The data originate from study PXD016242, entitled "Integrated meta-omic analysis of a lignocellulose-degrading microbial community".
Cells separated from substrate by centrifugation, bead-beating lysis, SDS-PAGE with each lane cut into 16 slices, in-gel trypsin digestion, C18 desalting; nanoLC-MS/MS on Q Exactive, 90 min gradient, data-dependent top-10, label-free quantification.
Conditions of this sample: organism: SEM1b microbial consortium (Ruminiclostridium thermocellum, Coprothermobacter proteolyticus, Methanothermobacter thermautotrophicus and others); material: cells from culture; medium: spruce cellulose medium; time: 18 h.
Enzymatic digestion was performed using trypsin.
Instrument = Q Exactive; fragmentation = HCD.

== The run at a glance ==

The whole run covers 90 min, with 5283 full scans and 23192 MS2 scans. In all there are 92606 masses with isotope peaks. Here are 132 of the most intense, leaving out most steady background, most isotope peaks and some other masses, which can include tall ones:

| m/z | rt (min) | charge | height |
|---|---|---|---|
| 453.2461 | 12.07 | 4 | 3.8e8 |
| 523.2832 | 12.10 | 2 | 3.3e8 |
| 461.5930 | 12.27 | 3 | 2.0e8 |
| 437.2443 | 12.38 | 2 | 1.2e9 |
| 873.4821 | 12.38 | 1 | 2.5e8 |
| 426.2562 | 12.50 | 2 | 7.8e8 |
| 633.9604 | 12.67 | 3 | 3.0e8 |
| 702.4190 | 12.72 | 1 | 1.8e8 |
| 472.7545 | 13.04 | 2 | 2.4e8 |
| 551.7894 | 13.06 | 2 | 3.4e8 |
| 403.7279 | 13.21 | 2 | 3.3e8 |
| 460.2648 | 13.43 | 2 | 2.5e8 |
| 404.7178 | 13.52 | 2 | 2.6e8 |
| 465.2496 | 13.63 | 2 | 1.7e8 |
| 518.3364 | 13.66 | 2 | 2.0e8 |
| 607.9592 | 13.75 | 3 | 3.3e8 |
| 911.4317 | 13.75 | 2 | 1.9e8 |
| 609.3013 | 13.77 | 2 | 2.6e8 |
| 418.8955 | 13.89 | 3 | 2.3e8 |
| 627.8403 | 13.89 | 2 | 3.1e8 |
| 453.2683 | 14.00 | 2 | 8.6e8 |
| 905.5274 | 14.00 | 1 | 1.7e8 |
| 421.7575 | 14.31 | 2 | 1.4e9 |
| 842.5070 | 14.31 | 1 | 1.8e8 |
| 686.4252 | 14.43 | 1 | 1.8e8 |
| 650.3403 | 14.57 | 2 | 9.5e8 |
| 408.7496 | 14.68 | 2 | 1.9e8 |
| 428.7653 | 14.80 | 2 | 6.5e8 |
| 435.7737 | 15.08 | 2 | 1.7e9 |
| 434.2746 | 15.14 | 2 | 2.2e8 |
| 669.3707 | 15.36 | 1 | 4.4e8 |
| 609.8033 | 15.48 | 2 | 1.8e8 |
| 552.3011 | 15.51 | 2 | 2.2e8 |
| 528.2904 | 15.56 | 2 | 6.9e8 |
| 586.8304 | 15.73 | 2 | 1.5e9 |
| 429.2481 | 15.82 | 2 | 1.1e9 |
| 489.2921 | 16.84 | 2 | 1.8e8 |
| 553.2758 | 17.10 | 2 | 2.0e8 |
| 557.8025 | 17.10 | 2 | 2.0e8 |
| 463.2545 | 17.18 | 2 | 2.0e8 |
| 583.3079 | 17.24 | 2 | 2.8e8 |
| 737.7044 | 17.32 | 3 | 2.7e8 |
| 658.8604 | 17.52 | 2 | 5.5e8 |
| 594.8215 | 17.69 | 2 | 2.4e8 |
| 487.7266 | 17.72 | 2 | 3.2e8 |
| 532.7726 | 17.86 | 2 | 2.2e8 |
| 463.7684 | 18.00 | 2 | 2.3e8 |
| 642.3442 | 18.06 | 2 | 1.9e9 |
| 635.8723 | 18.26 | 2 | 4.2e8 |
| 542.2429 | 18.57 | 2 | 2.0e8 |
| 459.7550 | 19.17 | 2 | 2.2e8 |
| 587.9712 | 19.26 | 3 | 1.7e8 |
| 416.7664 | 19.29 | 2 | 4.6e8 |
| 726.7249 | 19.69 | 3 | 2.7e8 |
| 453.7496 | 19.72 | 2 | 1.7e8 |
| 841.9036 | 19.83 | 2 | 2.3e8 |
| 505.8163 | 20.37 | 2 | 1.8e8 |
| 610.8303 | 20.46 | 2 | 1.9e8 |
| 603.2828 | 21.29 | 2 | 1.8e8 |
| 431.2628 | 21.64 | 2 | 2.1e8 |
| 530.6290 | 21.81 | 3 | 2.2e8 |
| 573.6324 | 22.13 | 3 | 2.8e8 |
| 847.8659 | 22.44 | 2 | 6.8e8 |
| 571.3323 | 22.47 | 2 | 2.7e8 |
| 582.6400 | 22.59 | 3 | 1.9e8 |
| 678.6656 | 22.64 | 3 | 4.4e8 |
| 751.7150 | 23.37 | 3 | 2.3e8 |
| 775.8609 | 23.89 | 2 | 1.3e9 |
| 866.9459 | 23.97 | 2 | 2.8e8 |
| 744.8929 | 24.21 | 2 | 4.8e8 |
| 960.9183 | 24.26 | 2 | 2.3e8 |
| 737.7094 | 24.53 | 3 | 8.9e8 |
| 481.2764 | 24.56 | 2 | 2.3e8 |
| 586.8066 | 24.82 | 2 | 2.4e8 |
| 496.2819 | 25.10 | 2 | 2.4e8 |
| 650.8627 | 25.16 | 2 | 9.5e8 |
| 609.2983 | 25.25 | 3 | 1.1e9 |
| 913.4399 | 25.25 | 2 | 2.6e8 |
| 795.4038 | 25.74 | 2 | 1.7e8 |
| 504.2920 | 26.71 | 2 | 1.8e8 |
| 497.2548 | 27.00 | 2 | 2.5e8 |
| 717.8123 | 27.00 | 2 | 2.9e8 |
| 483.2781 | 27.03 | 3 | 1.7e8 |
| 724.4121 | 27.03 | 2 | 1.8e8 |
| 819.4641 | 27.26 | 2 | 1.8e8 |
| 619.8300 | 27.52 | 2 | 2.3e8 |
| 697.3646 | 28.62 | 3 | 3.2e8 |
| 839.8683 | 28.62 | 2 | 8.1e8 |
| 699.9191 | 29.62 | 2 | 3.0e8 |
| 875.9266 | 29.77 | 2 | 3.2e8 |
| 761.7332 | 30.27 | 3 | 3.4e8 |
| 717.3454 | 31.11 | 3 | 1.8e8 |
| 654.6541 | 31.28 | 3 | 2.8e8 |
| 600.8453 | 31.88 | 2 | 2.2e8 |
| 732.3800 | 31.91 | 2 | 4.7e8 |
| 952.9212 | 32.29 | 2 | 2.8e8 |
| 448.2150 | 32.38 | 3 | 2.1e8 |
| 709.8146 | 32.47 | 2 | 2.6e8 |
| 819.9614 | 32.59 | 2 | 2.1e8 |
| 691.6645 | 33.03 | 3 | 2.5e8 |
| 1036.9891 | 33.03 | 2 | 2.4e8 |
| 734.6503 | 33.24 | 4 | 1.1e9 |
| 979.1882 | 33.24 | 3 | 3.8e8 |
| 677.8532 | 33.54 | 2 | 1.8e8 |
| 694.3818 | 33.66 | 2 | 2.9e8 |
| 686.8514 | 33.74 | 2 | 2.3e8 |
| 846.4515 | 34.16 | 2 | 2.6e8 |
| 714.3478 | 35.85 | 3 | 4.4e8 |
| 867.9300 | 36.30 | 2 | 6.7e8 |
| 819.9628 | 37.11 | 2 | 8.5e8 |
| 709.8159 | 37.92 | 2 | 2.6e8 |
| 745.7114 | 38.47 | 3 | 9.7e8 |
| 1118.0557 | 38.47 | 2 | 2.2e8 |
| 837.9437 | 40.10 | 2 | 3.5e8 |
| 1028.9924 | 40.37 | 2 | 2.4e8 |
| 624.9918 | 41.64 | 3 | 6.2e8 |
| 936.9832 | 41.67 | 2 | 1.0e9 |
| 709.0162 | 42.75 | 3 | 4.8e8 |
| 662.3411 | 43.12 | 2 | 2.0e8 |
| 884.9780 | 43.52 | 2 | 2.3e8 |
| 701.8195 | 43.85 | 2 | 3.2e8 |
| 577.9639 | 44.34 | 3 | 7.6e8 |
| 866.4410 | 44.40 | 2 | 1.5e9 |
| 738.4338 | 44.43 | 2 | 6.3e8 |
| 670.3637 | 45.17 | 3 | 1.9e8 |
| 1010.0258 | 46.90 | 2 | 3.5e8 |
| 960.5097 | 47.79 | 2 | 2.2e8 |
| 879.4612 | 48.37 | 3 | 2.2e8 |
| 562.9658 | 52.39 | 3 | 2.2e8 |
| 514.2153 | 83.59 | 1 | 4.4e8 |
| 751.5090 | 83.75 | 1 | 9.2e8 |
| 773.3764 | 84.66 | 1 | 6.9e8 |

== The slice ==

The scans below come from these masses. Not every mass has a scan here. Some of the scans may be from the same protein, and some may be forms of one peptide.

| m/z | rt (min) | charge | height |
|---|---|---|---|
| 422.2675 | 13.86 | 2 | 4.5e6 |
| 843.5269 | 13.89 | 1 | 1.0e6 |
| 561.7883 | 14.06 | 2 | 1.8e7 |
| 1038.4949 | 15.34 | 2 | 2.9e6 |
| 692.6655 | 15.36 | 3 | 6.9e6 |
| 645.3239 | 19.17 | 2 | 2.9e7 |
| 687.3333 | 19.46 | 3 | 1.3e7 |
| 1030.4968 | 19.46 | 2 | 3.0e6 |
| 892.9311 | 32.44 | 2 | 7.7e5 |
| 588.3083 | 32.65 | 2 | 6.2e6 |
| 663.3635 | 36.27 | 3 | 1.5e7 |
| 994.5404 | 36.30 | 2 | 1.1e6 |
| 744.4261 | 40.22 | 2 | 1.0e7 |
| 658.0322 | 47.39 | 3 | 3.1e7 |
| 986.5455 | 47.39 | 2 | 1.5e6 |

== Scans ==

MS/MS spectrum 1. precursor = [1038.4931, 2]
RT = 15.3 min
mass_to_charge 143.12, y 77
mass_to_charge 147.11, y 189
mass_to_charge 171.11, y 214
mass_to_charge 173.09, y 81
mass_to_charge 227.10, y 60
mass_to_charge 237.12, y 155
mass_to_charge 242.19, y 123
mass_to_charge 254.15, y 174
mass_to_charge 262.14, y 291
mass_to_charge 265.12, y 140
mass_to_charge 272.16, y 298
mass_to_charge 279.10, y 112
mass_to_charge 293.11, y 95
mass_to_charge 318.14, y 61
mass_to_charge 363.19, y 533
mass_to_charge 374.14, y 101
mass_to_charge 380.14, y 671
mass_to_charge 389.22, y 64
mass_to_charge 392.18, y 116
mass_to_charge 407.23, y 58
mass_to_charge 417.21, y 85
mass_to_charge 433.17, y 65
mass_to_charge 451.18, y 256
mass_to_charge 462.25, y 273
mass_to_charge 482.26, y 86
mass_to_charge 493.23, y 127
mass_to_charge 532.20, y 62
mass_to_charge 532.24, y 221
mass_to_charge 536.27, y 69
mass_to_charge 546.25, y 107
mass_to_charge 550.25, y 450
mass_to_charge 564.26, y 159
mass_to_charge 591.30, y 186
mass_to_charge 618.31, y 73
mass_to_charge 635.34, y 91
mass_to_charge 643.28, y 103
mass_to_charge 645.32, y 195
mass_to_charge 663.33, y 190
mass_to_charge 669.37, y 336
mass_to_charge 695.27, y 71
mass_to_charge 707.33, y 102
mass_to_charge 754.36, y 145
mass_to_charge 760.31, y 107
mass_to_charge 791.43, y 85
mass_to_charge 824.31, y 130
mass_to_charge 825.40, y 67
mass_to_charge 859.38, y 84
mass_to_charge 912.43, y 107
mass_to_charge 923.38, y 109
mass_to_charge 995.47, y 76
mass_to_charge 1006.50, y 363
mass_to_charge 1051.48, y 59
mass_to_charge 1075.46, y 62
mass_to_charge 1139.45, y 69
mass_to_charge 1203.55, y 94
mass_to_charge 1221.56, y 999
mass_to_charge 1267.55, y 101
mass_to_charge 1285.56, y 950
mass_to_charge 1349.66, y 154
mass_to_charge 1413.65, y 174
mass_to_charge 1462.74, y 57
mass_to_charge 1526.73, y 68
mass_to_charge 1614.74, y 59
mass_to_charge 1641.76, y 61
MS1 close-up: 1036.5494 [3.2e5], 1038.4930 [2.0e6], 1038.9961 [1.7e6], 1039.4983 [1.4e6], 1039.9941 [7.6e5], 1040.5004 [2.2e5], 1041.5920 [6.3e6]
Matched peaks: y11-CH4SO = 1221.56, y11 = 1285.56, internal-TYD = 380.14, y3 = 363.19, b5 = 550.25, p-CH4SO(2+) = 1006.50, b3 = 272.16, y2 = 262.14, y4 = 462.25, internal-ATYD = 451.18, b5-H2O = 532.24, b2 = 171.11, b6-H2O = 645.32, b6 = 663.33, y1 = 147.11, y5 = 591.30, y12 = 1413.65, b3-H2O = 254.15, internal-TY-CO = 237.12, y12-CH4SO = 1349.66, y6 = 754.36, internal-TY = 265.12, internal-TYDL = 493.23, internal-LK = 242.19, internal-YDL = 392.18, internal-YD = 279.10, y8 = 912.43, y11(2+) = 643.28, y12(2+) = 707.33, internal-PEM[+15.9949] = 374.14, y11-H2O = 1267.55, internal-YE = 293.11, a6 = 635.34, b4-H2O = 417.21, b7 = 791.43, internal-AT = 173.09, a2 = 143.12, y9-CH4SO = 995.47, internal-PEM[+15.9949]SAY = 695.27, y13 = 1526.73, y7 = 825.40, internal-PEM[+15.9949]SA = 532.20, y14 = 1641.76, internal-PE = 227.10, b14 = 1614.74, y13-CH4SO = 1462.74
Rank 1: VATYDLKPEM[+15.9949]SAYEVTDK
Chance of being right: 0.99
Source protein: 2,3-bisphosphoglycerate-independent phosphoglycerate mutase (gpmI, A3DBQ2, Acetivibrio thermocellus)

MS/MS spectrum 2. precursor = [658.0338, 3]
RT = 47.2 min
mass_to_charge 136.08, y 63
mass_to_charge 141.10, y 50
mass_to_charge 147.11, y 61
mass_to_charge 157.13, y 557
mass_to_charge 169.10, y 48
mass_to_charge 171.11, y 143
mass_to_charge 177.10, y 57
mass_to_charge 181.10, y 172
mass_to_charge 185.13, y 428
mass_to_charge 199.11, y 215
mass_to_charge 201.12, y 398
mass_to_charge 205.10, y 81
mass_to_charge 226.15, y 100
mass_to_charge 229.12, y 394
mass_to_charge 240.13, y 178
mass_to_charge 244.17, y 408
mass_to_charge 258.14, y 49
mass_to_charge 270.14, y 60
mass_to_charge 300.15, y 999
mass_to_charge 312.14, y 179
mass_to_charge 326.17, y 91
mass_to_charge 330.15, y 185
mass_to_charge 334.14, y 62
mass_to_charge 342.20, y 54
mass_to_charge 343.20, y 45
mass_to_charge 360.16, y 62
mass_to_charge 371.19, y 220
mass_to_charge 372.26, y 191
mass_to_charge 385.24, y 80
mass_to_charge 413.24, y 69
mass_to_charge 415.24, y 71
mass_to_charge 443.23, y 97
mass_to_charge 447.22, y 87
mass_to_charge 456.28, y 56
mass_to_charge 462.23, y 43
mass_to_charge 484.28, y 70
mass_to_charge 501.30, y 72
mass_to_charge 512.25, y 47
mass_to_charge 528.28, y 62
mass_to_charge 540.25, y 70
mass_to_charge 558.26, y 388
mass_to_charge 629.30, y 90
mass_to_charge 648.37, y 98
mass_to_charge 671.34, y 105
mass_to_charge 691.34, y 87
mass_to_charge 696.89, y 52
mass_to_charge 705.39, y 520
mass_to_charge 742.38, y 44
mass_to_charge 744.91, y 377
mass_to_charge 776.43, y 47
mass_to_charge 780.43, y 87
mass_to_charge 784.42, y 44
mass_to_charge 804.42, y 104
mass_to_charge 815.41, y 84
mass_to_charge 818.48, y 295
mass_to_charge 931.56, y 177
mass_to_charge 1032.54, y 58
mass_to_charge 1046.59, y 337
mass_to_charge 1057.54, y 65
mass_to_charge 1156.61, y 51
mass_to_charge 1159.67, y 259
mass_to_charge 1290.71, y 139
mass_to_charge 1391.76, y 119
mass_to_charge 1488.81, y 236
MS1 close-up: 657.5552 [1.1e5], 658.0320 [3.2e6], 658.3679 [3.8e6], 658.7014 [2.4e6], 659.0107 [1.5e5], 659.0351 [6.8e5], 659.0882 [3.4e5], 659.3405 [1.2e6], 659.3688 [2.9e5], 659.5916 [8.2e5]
Matched peaks: b3 = 300.15, a2 = 157.13, y6 = 705.39, b2 = 185.13, y2 = 244.17, internal-DL-CO = 201.12, internal-DL = 229.12, internal-PTMLD = 558.26, y13(2+) = 744.91, y9 = 1046.59, y7 = 818.48, y10 = 1159.67, y13 = 1488.81, internal-ADLA = 371.19, internal-PT = 199.11, y3 = 372.26, internal-PTM = 330.15, internal-PTM-H2O = 312.14, internal-EK-H2O = 240.13, y8 = 931.56, internal-PT-H2O = 181.10, internal-LG = 171.11, y11 = 1290.71, y12 = 1391.76, internal-PTMLDI = 671.34, y2-H2O = 226.15, y5 = 648.37, internal-PTML = 443.23, internal-LGFE = 447.22, y14(2+) = 780.43, internal-GF = 205.10, a4 = 385.24, y4 = 501.30, b5 = 484.28, b4 = 413.24, internal-GFE = 334.14, internal-MLD = 360.16, y1 = 147.11, internal-APT = 270.14, internal-GF-CO = 177.10, a5 = 456.28, internal-LDI = 342.20, internal-AP-CO = 141.10, internal-EK = 258.14, internal-AP = 169.10, internal-GFEK = 462.23
Rank 1: LADLAPTMLDILGFEKPK
Chance of being right: 0.99
Source protein: 2,3-bisphosphoglycerate-independent phosphoglycerate mutase (gpmI, A3DBQ2, Acetivibrio thermocellus)

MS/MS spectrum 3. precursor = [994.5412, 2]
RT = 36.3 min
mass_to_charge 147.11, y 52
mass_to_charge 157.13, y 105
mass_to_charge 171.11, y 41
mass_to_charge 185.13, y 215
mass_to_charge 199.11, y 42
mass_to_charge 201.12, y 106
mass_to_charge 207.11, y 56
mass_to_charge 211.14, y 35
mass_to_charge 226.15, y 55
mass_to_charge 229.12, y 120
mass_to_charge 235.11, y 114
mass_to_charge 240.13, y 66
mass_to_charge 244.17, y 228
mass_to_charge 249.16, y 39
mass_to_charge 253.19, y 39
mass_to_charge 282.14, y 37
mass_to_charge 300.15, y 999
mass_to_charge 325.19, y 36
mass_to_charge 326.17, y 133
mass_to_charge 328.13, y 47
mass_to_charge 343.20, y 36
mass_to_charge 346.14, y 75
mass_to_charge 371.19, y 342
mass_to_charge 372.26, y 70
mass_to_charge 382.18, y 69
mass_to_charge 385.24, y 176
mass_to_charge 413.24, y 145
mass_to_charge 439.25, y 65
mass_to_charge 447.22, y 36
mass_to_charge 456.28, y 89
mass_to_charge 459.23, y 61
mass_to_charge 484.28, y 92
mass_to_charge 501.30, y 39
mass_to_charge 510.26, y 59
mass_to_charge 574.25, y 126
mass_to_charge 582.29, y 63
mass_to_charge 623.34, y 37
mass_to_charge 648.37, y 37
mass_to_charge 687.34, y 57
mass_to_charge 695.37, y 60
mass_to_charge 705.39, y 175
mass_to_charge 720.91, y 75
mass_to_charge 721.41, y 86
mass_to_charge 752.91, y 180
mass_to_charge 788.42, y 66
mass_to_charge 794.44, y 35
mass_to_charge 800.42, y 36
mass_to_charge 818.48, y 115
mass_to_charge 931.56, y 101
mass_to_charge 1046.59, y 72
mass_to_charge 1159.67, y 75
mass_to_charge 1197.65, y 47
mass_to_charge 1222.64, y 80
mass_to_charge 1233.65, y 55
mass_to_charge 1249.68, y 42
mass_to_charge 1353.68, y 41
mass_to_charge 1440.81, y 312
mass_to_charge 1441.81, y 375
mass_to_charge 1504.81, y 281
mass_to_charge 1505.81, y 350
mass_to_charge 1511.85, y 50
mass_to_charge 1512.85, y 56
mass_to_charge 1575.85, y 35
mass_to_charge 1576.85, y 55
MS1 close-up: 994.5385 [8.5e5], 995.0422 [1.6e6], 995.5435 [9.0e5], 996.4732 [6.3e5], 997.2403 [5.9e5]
Compared with scan 2, this peptide measures about 15.99 Da heavier. Recurring here: that scan's y3, y4, y5, y6, y7, y8, y9 and y10. Shifted by that mass, divided by the ion's charge: scan 2's y13 to 1504.81, y13(2+) to 752.91, y14(2+) to 788.42.
Matched peaks: b3 = 300.15, y13-CH4SO isotope = 1441.81, y13 isotope = 1505.81, internal-ADLA = 371.19, y13-CH4SO = 1440.81, y13 = 1504.81, y2 = 244.17, b2 = 185.13, y13(2+) = 752.91, a4 = 385.24, y6 = 705.39, b4 = 413.24, internal-PTM[+15.9949]LD = 574.25, internal-DL = 229.12, y7 = 818.48, internal-DL-CO = 201.12, a2 = 157.13, y8 = 931.56, b5 = 484.28, a5 = 456.28, y13-CH4SO(2+) isotope = 721.41, y13-CH4SO(2+) = 720.91, internal-PTM[+15.9949] = 346.14, y10 = 1159.67, y9 = 1046.59, y3 = 372.26, y14(2+) = 788.42, internal-PTM[+15.9949]L = 459.23, y12-H2O(2+) = 695.37, internal-PTM[+15.9949]LDI = 687.34, y14-CH4SO isotope = 1512.85, y2-H2O = 226.15, y14 isotope = 1576.85, y1 = 147.11, y14-CH4SO = 1511.85, internal-PTM[+15.9949]-H2O = 328.13, internal-PT = 199.11, internal-LG = 171.11, y4 = 501.30, y5 = 648.37, b3-H2O = 282.14, internal-LGFE = 447.22, y14 = 1575.85
Rank 1: LADLAPTM[+15.9949]LDILGFEKPK
Chance of being right: 0.99
Source protein: 2,3-bisphosphoglycerate-independent phosphoglycerate mutase (gpmI, A3DBQ2, Acetivibrio thermocellus)

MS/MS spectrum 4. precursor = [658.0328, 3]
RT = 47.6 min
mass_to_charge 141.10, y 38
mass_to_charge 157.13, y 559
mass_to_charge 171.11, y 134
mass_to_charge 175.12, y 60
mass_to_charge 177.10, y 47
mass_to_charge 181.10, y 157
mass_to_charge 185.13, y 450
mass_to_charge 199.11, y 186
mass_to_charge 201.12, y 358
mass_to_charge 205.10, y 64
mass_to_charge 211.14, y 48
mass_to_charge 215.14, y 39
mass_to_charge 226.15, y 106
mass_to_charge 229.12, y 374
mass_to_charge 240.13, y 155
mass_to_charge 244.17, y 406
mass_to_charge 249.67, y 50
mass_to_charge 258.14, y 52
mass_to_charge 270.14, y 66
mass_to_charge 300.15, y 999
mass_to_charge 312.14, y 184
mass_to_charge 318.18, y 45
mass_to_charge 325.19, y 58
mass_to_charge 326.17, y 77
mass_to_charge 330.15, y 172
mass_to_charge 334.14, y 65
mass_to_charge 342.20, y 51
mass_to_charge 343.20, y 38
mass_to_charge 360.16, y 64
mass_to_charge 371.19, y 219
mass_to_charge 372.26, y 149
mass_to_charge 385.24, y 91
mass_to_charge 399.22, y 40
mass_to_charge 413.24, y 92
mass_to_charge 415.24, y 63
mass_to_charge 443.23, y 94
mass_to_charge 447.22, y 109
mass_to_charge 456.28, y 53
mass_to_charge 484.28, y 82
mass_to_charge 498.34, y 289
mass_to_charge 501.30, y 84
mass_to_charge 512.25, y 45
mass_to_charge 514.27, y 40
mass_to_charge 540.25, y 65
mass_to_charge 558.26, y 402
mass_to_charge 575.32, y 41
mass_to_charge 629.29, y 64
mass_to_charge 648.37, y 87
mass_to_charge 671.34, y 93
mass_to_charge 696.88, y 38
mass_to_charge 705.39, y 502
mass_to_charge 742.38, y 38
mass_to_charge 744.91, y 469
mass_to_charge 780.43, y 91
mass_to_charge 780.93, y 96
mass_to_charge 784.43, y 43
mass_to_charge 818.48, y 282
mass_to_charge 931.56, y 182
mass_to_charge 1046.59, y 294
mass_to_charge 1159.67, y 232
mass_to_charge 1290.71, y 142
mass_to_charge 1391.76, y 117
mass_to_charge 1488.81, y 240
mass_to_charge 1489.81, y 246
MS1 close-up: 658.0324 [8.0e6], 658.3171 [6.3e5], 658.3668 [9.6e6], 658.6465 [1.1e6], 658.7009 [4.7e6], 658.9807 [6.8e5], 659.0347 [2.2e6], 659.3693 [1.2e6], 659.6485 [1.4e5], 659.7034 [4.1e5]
Same precursor as scan 2 and at about the same time. The peaks in common include that scan's y8, y9, y10, y11, y12, y13, y13(2+) and y14(2+).
Matched peaks: b3 = 300.15, a2 = 157.13, y6 = 705.39, y13(2+) = 744.91, b2 = 185.13, y2 = 244.17, internal-PTMLD = 558.26, internal-DL = 229.12, internal-DL-CO = 201.12, y9 = 1046.59, y7 = 818.48, y13 isotope = 1489.81, y13 = 1488.81, y10 = 1159.67, internal-ADLA = 371.19, internal-PT = 199.11, internal-PTM-H2O = 312.14, y8 = 931.56, internal-PTM = 330.15, internal-PT-H2O = 181.10, internal-EK-H2O = 240.13, y3 = 372.26, y11 = 1290.71, internal-LG = 171.11, y12 = 1391.76, internal-LGFE = 447.22, y2-H2O = 226.15, y14(2+) isotope = 780.93, internal-PTML = 443.23, internal-PTMLDI = 671.34, b4 = 413.24, y14(2+) = 780.43, a4 = 385.24, y5 = 648.37, y4 = 501.30, b5 = 484.28, internal-APT = 270.14, internal-GFE = 334.14, internal-MLD = 360.16, internal-GF = 205.10, a5 = 456.28, internal-EK = 258.14, internal-LDI = 342.20, internal-GF-CO = 177.10, internal-LGF = 318.18, internal-DILG = 399.22
Rank 1: LADLAPTMLDILGFEKPK
Chance of being right: 0.99
Source protein: 2,3-bisphosphoglycerate-independent phosphoglycerate mutase (gpmI, A3DBQ2, Acetivibrio thermocellus)

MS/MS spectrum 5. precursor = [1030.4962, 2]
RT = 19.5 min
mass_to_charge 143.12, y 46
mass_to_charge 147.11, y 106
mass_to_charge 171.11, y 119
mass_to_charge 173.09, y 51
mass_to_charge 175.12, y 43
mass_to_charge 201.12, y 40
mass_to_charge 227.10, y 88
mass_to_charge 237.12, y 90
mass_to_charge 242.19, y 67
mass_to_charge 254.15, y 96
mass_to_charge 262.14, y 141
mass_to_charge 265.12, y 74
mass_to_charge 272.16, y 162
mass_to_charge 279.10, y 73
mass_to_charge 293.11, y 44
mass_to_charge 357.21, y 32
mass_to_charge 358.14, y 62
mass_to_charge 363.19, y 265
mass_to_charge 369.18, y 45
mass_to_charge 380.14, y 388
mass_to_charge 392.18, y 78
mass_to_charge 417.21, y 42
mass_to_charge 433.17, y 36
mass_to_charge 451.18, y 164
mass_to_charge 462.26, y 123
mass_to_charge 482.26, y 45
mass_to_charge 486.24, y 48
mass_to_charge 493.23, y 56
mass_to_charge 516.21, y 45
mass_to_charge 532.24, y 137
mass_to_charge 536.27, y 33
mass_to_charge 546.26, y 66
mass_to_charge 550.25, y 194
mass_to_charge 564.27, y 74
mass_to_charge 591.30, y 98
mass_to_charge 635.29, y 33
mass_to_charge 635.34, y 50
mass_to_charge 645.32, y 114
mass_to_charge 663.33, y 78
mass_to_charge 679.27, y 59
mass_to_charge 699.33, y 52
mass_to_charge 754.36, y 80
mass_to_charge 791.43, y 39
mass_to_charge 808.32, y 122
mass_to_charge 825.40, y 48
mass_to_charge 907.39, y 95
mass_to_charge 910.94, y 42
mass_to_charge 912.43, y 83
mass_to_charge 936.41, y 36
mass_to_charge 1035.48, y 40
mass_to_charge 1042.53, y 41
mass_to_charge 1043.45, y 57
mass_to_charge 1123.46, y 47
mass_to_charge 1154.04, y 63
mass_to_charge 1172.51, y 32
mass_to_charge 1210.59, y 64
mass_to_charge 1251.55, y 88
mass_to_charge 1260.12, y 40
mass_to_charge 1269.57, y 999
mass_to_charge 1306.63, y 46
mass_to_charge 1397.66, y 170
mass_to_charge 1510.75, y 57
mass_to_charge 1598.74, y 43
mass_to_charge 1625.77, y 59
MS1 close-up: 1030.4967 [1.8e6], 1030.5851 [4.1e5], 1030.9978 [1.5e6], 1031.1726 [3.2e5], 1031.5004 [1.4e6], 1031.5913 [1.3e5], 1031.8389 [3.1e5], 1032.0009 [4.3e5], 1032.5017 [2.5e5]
Compared with scan 1, the neutral mass is about 15.99 Da lighter. Shared peaks include that scan's y1, y2, y3, y4, y5, y6, y7 and y8. Shifted by that mass, divided by the ion's charge: that scan's b14 to 1598.74, y11 to 1269.57, y11(2+) to 635.29, y12 to 1397.66, y12(2+) to 699.33.
Matched peaks: y11 = 1269.57, internal-TYD = 380.14, y3 = 363.19, b5 = 550.25, y12 = 1397.66, internal-ATYD = 451.18, b3 = 272.16, y2 = 262.14, b5-H2O = 532.24, y4 = 462.26, b2 = 171.11, b6-H2O = 645.32, y1 = 147.11, y5 = 591.30, b3-H2O = 254.15, internal-TY-CO = 237.12, y11-H2O = 1251.55, internal-PE = 227.10, y8 = 912.43, y6 = 754.36, b6 = 663.33, internal-YDL = 392.18, internal-TY = 265.12, internal-YD = 279.10, internal-LK = 242.19, internal-PEM = 358.14, y14 = 1625.77, internal-PEMSAY = 679.27, y13 = 1510.75, internal-TYDL = 493.23, y12(2+) = 699.33, internal-AT = 173.09, a6 = 635.34, y7 = 825.40, internal-KPEM = 486.24, b12 = 1306.63, a2 = 143.12, internal-PEMSA = 516.21, internal-YE = 293.11, b14 = 1598.74, b4-H2O = 417.21, internal-VT = 201.12, b7 = 791.43, y11(2+) = 635.29, internal-DLK = 357.21, y10 = 1172.51
Rank 1: VATYDLKPEMSAYEVTDK
Chance of being right: 0.99
Source protein: 2,3-bisphosphoglycerate-independent phosphoglycerate mutase (gpmI, A3DBQ2, Acetivibrio thermocellus)

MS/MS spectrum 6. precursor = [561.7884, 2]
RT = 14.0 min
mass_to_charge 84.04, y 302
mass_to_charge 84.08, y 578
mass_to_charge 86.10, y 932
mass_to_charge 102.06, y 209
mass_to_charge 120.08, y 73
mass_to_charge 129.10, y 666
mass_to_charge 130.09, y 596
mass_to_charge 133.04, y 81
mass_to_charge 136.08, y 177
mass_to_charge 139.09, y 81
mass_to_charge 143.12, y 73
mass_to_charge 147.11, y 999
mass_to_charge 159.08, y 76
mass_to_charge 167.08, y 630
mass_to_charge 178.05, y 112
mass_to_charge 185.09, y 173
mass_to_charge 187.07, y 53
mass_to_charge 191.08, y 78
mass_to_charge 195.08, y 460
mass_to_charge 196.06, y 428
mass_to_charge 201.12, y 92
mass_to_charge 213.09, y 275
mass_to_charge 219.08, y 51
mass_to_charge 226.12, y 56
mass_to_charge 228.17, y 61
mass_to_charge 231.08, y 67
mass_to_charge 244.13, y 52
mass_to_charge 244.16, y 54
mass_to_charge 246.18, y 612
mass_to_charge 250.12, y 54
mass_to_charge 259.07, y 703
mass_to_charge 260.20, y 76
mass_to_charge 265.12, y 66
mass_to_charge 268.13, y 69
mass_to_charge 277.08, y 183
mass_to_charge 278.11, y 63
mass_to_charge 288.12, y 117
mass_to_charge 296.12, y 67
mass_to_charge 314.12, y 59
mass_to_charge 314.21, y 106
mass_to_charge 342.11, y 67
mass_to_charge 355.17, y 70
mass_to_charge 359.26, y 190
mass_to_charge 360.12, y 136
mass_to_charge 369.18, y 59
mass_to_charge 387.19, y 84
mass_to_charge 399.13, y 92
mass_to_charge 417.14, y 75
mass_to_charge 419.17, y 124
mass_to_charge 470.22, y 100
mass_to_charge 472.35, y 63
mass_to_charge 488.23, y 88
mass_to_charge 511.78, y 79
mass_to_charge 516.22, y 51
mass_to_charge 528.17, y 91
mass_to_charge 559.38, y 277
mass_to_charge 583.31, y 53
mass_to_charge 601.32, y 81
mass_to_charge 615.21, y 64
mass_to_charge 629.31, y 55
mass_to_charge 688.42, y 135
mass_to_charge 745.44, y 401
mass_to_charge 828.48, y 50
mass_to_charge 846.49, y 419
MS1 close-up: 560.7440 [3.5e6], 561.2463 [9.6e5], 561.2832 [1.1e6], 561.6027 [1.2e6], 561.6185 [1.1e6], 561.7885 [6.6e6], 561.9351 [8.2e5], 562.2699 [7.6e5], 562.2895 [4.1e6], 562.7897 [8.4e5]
Matched peaks: y1 = 147.11, imm L/I = 86.10, b2-H2O = 259.07, y1-H2O = 129.10, y2 = 246.18, y1-NH3 = 130.09, imm K-NH3 = 84.08, y8 = 846.49, y7 = 745.44, imm E-H2O = 84.04, y5 = 559.38, b2-CH4SO = 213.09, a1 = 102.06, y3 = 359.26, b2 = 277.08, b3-H2O = 360.12, y6 = 688.42, internal-TGE = 288.12, internal-SLI = 314.21, internal-SL = 201.12, internal-GESL = 387.19, internal-TG = 159.08, b4-H2O = 417.14, y4 = 472.35, y2-H2O = 228.17, internal-GE = 187.07, y8-H2O = 828.48
Rank 1: EM[+15.9949]TGESLIVK
Chance of being right: 0.99
Source protein: 2,3-bisphosphoglycerate-independent phosphoglycerate mutase (gpmI, A3DBQ2, Acetivibrio thermocellus)

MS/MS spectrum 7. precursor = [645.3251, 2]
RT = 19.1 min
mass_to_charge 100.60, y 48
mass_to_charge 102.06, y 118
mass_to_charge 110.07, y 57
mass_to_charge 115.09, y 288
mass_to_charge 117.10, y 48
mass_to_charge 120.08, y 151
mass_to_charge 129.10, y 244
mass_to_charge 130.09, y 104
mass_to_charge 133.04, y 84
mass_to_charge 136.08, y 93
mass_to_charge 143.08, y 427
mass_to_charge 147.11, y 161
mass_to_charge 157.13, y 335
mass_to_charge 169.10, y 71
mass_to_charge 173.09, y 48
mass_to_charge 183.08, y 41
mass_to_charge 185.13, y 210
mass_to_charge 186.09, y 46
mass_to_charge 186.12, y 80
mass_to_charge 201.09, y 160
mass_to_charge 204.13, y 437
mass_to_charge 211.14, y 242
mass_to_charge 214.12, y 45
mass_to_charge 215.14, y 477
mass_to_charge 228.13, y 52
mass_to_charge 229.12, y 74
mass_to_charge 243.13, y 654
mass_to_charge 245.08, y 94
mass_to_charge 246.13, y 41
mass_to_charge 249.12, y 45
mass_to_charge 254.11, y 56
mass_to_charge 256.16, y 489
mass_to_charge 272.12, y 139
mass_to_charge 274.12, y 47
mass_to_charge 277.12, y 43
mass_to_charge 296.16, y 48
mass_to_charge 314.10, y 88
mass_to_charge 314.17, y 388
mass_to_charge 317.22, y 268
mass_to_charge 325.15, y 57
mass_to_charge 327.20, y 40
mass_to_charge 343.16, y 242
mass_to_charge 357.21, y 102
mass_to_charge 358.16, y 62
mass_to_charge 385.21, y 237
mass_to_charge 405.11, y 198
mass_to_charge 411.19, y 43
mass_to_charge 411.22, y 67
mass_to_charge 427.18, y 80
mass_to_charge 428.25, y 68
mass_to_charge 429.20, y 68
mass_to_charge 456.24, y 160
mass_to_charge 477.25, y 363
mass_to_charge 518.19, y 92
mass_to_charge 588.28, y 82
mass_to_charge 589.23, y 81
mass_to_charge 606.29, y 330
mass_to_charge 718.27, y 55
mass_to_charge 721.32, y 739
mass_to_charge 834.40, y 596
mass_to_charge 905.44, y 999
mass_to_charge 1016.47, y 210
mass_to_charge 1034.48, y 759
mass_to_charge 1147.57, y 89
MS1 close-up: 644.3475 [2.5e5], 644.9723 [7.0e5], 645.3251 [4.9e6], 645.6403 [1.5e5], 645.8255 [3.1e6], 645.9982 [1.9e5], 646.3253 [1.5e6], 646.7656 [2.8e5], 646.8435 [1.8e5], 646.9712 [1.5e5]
Matched peaks: y8 = 905.44, y9 = 1034.48, y6 = 721.32, internal-IE = 243.13, y7 = 834.40, b3 = 256.16, internal-IE-CO = 215.14, y2 = 204.13, b2 = 143.08, internal-AIE = 314.17, y4 = 477.25, internal-AI-CO = 157.13, y5 = 606.29, a2 = 115.09, y3 = 317.22, y1-H2O = 129.10, b4 = 385.21, internal-AI = 185.13, y9-H2O = 1016.47, internal-DEC[+57.0215] = 405.11, y1 = 147.11, internal-EA = 201.09, b5 = 456.24, imm E = 102.06, y1-NH3 = 130.09, a4 = 357.21, internal-DE = 245.08, internal-IDEC[+57.0215] = 518.19, y10 = 1147.57, imm C(cam) = 133.04, y5-H2O = 588.28, y2-H2O = 186.12, internal-ID = 229.12, internal-EAID = 429.20, a5 = 428.25, internal-IDE = 358.16, internal-EA-CO = 173.09, internal-AIE-H2O = 296.16, internal-C[+57.0215]L = 274.12, internal-EA-H2O = 183.08, internal-C[+57.0215]L-CO = 246.13
Rank 1: AAIEAIDEC[+57.0215]LGK
Chance of being right: 0.99
Source protein: 2,3-bisphosphoglycerate-independent phosphoglycerate mutase (gpmI, A3DBQ2, Acetivibrio thermocellus)

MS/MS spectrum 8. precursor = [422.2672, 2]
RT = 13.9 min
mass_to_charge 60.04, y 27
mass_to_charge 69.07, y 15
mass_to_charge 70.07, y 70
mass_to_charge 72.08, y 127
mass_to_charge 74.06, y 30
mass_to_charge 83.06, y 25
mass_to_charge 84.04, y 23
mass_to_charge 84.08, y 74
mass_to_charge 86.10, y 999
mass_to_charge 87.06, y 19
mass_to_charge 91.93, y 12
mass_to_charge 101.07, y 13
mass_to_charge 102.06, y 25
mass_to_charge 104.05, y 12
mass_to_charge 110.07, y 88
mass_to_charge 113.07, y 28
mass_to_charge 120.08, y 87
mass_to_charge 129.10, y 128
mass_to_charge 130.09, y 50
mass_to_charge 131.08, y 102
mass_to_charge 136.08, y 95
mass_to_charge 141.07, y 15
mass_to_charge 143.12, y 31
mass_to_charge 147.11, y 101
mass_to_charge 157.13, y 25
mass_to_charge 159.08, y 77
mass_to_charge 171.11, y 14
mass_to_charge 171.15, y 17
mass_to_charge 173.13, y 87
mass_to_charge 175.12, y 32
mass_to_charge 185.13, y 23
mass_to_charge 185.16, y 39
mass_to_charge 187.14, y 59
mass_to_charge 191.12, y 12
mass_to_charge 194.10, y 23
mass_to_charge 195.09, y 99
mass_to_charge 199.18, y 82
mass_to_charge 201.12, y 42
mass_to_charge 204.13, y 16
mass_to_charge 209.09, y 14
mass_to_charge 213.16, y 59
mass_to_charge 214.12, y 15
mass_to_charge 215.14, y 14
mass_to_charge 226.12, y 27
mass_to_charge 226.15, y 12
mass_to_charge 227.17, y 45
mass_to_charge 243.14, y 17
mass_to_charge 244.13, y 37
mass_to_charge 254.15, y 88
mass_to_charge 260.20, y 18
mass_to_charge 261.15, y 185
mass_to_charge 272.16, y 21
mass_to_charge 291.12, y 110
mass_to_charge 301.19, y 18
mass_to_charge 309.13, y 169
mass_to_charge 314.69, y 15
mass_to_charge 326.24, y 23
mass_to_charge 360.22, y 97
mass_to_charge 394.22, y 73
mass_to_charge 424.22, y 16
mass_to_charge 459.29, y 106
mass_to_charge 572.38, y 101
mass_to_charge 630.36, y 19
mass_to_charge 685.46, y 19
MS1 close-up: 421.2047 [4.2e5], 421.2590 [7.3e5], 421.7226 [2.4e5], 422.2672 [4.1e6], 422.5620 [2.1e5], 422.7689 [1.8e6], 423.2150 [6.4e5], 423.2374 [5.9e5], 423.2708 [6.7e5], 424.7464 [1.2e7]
Matched peaks: imm L/I = 86.10, y2 = 261.15, y1-H2O = 129.10, imm V = 72.08, y4 = 459.29, a2 = 131.08, y5 = 572.38, y1 = 147.11, y3 = 360.22, b3-H2O = 254.15, internal-SI-CO = 173.13, internal-II-CO = 199.18, b2 = 159.08, imm K-NH3 = 84.08, internal-IV = 213.16, y1-NH3 = 130.09, internal-II = 227.17, internal-SI = 201.12, internal-IV-CO = 185.16, y2-NH3 = 244.13, imm S = 60.04, internal-IIV = 326.24, b3 = 272.16, imm N = 87.06, y6 = 685.46, y2-H2O = 243.14, b2-H2O = 141.07, internal-VN = 214.12
Rank 1: ASIIVVNK
Chance of being right: 0.99
Source protein: GTPase Der (der, A3DE77, Acetivibrio thermocellus)

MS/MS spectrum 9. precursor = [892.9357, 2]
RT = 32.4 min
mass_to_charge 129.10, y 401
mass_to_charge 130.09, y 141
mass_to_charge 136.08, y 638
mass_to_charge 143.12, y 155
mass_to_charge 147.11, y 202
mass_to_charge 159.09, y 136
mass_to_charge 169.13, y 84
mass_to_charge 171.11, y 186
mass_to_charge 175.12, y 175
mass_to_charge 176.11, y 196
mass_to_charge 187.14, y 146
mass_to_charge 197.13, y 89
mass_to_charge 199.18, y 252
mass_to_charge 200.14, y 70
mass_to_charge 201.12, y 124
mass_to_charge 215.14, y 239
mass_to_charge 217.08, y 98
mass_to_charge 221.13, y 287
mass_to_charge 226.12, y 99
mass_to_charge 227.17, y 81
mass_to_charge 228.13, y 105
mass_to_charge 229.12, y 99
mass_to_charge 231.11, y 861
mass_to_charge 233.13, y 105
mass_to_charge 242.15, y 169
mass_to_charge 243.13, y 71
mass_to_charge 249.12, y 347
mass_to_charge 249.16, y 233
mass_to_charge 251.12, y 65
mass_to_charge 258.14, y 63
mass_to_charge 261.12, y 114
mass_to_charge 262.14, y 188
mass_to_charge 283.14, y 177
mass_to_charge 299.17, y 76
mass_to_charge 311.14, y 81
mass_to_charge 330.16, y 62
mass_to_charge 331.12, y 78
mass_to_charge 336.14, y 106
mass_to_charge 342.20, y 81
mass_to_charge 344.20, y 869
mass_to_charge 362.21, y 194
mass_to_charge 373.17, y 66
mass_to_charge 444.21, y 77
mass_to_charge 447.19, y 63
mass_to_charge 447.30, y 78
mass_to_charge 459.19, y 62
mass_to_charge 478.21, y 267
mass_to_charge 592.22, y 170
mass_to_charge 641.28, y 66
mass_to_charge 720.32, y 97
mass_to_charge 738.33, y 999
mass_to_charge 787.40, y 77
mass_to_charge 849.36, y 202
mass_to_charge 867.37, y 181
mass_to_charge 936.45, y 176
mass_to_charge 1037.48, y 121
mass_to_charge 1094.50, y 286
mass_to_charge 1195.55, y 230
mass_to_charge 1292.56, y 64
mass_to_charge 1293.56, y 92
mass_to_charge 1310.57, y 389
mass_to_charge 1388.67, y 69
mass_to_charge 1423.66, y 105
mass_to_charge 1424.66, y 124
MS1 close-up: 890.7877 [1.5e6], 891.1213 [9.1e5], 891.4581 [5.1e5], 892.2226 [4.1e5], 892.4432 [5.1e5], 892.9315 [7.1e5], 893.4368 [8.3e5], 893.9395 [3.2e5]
Matched peaks: y6 = 738.33, b3-H2O = 344.20, b2-H2O = 231.11, imm Y = 136.08, y1-H2O = 129.10, y12 = 1310.57, b2 = 249.12, a2 = 221.13, y10 = 1094.50, y4 = 478.21, internal-LI-CO = 199.18, internal-TL = 215.14, y11 = 1195.55, y1 = 147.11, y7-H2O = 849.36, b3 = 362.21, y2 = 262.14, internal-GI = 171.11, y7 = 867.37, internal-PYSED = 592.22, internal-GI-CO = 143.12, internal-TL-CO = 187.14, y1-NH3 = 130.09, internal-ID-CO = 201.12, y13 isotope = 1424.66, y9 = 1037.48, internal-PY = 261.12, internal-PY-CO = 233.13, y13 = 1423.66, internal-GGI = 228.13, internal-ID = 229.12, internal-DT = 217.08, y6-H2O = 720.32, y12-H2O isotope = 1293.56, internal-TL-H2O = 197.13, internal-LID = 342.20, internal-LI = 227.17, internal-DTGG = 331.12, b8-H2O = 787.40, internal-IE = 243.13, y5 = 641.28, y3-H2O = 373.17, y12-H2O = 1292.56, internal-IDT = 330.16
Rank 1: FTLIDTGGIEPYSEDK
Chance of being right: 0.99
Source protein: GTPase Der (der, A3DE77, Acetivibrio thermocellus)

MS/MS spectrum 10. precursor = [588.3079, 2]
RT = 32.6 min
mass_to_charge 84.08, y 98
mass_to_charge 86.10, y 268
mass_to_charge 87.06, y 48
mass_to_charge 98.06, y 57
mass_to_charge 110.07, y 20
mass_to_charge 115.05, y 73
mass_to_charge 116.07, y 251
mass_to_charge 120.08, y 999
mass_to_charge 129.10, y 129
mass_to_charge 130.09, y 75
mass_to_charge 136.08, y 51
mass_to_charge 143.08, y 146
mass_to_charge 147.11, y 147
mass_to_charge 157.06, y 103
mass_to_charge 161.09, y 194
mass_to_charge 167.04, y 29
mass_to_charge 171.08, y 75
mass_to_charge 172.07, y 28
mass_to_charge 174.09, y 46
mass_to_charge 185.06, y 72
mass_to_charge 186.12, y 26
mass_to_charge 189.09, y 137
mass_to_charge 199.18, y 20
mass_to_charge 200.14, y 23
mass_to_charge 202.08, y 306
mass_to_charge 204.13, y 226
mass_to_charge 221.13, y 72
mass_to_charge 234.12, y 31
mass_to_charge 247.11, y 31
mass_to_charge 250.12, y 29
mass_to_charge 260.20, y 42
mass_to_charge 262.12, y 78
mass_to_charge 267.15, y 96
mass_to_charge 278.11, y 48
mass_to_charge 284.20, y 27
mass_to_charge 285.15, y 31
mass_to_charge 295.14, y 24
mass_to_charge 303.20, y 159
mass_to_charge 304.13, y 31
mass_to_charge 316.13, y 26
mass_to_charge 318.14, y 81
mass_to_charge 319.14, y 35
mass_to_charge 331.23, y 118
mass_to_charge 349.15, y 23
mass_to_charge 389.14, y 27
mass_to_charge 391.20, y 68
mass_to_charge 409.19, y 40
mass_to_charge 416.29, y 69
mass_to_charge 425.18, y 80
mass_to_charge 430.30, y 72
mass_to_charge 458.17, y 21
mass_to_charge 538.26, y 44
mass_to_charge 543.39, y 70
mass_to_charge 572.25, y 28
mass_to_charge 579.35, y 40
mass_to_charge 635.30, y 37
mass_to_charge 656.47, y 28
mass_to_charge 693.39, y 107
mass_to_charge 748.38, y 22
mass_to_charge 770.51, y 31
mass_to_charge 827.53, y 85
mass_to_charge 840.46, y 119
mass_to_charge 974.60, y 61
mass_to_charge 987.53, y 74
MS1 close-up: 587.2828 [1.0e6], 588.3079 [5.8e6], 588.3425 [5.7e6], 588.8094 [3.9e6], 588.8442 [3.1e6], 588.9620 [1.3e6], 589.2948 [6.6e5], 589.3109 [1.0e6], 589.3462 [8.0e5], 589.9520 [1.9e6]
Matched peaks: imm F = 120.08, imm L/I = 86.10, y2 = 204.13, a2 = 161.09, y3 = 303.20, y1 = 147.11, b2 = 189.09, y1-H2O = 129.10, y7 = 840.46, y6 = 693.39, imm K-NH3 = 84.08, internal-FF-CO = 267.15, b3-H2O = 318.14, internal-FNY = 425.18, internal-FN = 262.12, b2-H2O = 171.08, y1-NH3 = 130.09, y8 = 987.53, y4 = 416.29, internal-NYL = 391.20, imm Y = 136.08, internal-NY = 278.11, imm N = 87.06, internal-FNYL = 538.26, internal-FFN = 409.19, y5 = 579.35, internal-FN-CO = 234.12, internal-NY-CO = 250.12, internal-FFNY = 572.25, y2-H2O = 186.12, internal-FF = 295.14
Rank 1: STFFNYLVGK
Chance of being right: 0.99
Source protein: GTPase Der (der, A3DE77, Acetivibrio thermocellus)
Probable second peptide in the scan: SNFGNILVALK (2+), giving b2 = 202.08, y2 = 260.20, y3 = 331.23, b3 = 349.15, y4 = 430.30, y5 = 543.39, y6 = 656.47, y7 = 770.51, y8 = 827.53, y9 = 974.60

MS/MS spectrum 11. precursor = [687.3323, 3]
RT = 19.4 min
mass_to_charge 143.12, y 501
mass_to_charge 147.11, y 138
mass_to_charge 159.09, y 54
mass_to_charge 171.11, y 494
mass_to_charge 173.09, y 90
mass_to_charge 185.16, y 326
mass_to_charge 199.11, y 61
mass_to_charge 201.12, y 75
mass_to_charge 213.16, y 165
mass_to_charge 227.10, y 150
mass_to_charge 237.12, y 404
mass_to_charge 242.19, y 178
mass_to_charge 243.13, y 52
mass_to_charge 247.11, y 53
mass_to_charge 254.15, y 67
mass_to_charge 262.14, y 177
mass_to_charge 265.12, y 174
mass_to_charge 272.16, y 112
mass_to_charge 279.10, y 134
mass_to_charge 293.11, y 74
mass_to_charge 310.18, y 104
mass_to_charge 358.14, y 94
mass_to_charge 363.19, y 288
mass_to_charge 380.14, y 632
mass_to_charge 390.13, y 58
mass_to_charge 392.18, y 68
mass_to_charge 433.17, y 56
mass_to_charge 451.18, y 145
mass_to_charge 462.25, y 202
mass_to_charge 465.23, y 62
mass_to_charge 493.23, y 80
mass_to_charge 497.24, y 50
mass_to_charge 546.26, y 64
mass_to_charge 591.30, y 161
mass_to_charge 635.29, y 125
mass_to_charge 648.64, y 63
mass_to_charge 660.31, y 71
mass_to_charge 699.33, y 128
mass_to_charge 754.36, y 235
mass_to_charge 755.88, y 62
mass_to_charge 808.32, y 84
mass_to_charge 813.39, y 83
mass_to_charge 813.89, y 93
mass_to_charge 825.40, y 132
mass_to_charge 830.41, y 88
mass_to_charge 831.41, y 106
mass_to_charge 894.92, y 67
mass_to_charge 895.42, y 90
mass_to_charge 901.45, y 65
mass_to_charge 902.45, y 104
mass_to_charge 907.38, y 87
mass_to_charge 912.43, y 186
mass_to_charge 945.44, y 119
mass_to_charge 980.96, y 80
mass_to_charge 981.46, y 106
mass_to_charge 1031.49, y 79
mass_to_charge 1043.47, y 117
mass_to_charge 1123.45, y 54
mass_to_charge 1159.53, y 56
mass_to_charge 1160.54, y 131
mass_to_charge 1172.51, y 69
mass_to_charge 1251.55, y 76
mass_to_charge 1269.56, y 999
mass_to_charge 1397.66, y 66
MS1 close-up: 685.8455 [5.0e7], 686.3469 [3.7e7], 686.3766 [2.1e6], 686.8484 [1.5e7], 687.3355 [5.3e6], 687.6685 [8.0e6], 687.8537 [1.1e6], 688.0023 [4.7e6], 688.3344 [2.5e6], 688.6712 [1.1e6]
Same neutral mass as scan 5, at another charge and at about the same time. Shared peaks include that scan's y6, y7, y8, y10, y11, y11(2+), y12 and y12(2+).
Matched peaks: y11 = 1269.56, internal-TYD = 380.14, a2 = 143.12, b2 = 171.11, internal-TY-CO = 237.12, y3 = 363.19, y6 = 754.36, y4 = 462.25, y8 = 912.43, internal-LK = 242.19, y2 = 262.14, internal-TY = 265.12, y5 = 591.30, internal-PE = 227.10, internal-ATYD = 451.18, y1 = 147.11, internal-YD = 279.10, y7 = 825.40, y12(2+) = 699.33, y11(2+) = 635.29, y16(2+) = 945.44, y9 = 1043.47, b3 = 272.16, y17(2+) isotope = 981.46, internal-PEM = 358.14, y14(2+) isotope = 813.89, y15(2+) isotope = 895.42, y3-H2O(2+) = 173.09, y14(2+) = 813.39, internal-TYDL = 493.23, y17(2+) = 980.96, y11-H2O = 1251.55, internal-VT = 201.12, internal-YE = 293.11, y10 = 1172.51, internal-YDL = 392.18, y15(2+) = 894.92, b3-H2O = 254.15, y12 = 1397.66, y13(2+) = 755.88, internal-PE-CO = 199.11, internal-TY-H2O = 247.11
Rank 1: VATYDLKPEMSAYEVTDK
Chance of being right: 0.99
Source protein: 2,3-bisphosphoglycerate-independent phosphoglycerate mutase (gpmI, A3DBQ2, Acetivibrio thermocellus)

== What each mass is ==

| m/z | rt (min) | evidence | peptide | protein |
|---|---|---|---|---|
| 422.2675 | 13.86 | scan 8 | ASIIVVNK | der |
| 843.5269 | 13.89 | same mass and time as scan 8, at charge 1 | ASIIVVNK | der |
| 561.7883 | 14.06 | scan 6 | EM[+15.9949]TGESLIVK | gpmI |
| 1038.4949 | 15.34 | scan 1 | VATYDLKPEM[+15.9949]SAYEVTDK | gpmI |
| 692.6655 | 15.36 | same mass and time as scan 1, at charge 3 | VATYDLKPEM[+15.9949]SAYEVTDK | gpmI |
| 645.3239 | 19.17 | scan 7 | AAIEAIDEC[+57.0215]LGK | gpmI |
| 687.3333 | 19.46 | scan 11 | VATYDLKPEMSAYEVTDK | gpmI |
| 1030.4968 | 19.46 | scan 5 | VATYDLKPEMSAYEVTDK | gpmI |
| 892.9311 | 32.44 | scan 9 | FTLIDTGGIEPYSEDK | der |
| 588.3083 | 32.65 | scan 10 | STFFNYLVGK | der |
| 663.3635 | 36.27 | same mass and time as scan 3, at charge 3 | LADLAPTM[+15.9949]LDILGFEKPK | gpmI |
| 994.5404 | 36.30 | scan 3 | LADLAPTM[+15.9949]LDILGFEKPK | gpmI |
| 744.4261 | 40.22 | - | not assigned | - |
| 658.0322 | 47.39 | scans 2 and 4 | LADLAPTMLDILGFEKPK | gpmI |
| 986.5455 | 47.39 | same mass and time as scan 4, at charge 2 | LADLAPTMLDILGFEKPK | gpmI |

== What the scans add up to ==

- Scans 1, 2, 3, 4, 5, 6, 7 and 11: 4 peptides of 2,3-bisphosphoglycerate-independent phosphoglycerate mutase (gpmI, A3DBQ2, Acetivibrio thermocellus). These scans cover residues 364-381, 415-426 and 484-511 of its 511 residues.
- Scans 8, 9 and 10: 3 peptides of GTPase Der (der, A3DE77, Acetivibrio thermocellus). These scans cover residues 17-26, 53-68 and 290-297 of its 440 residues.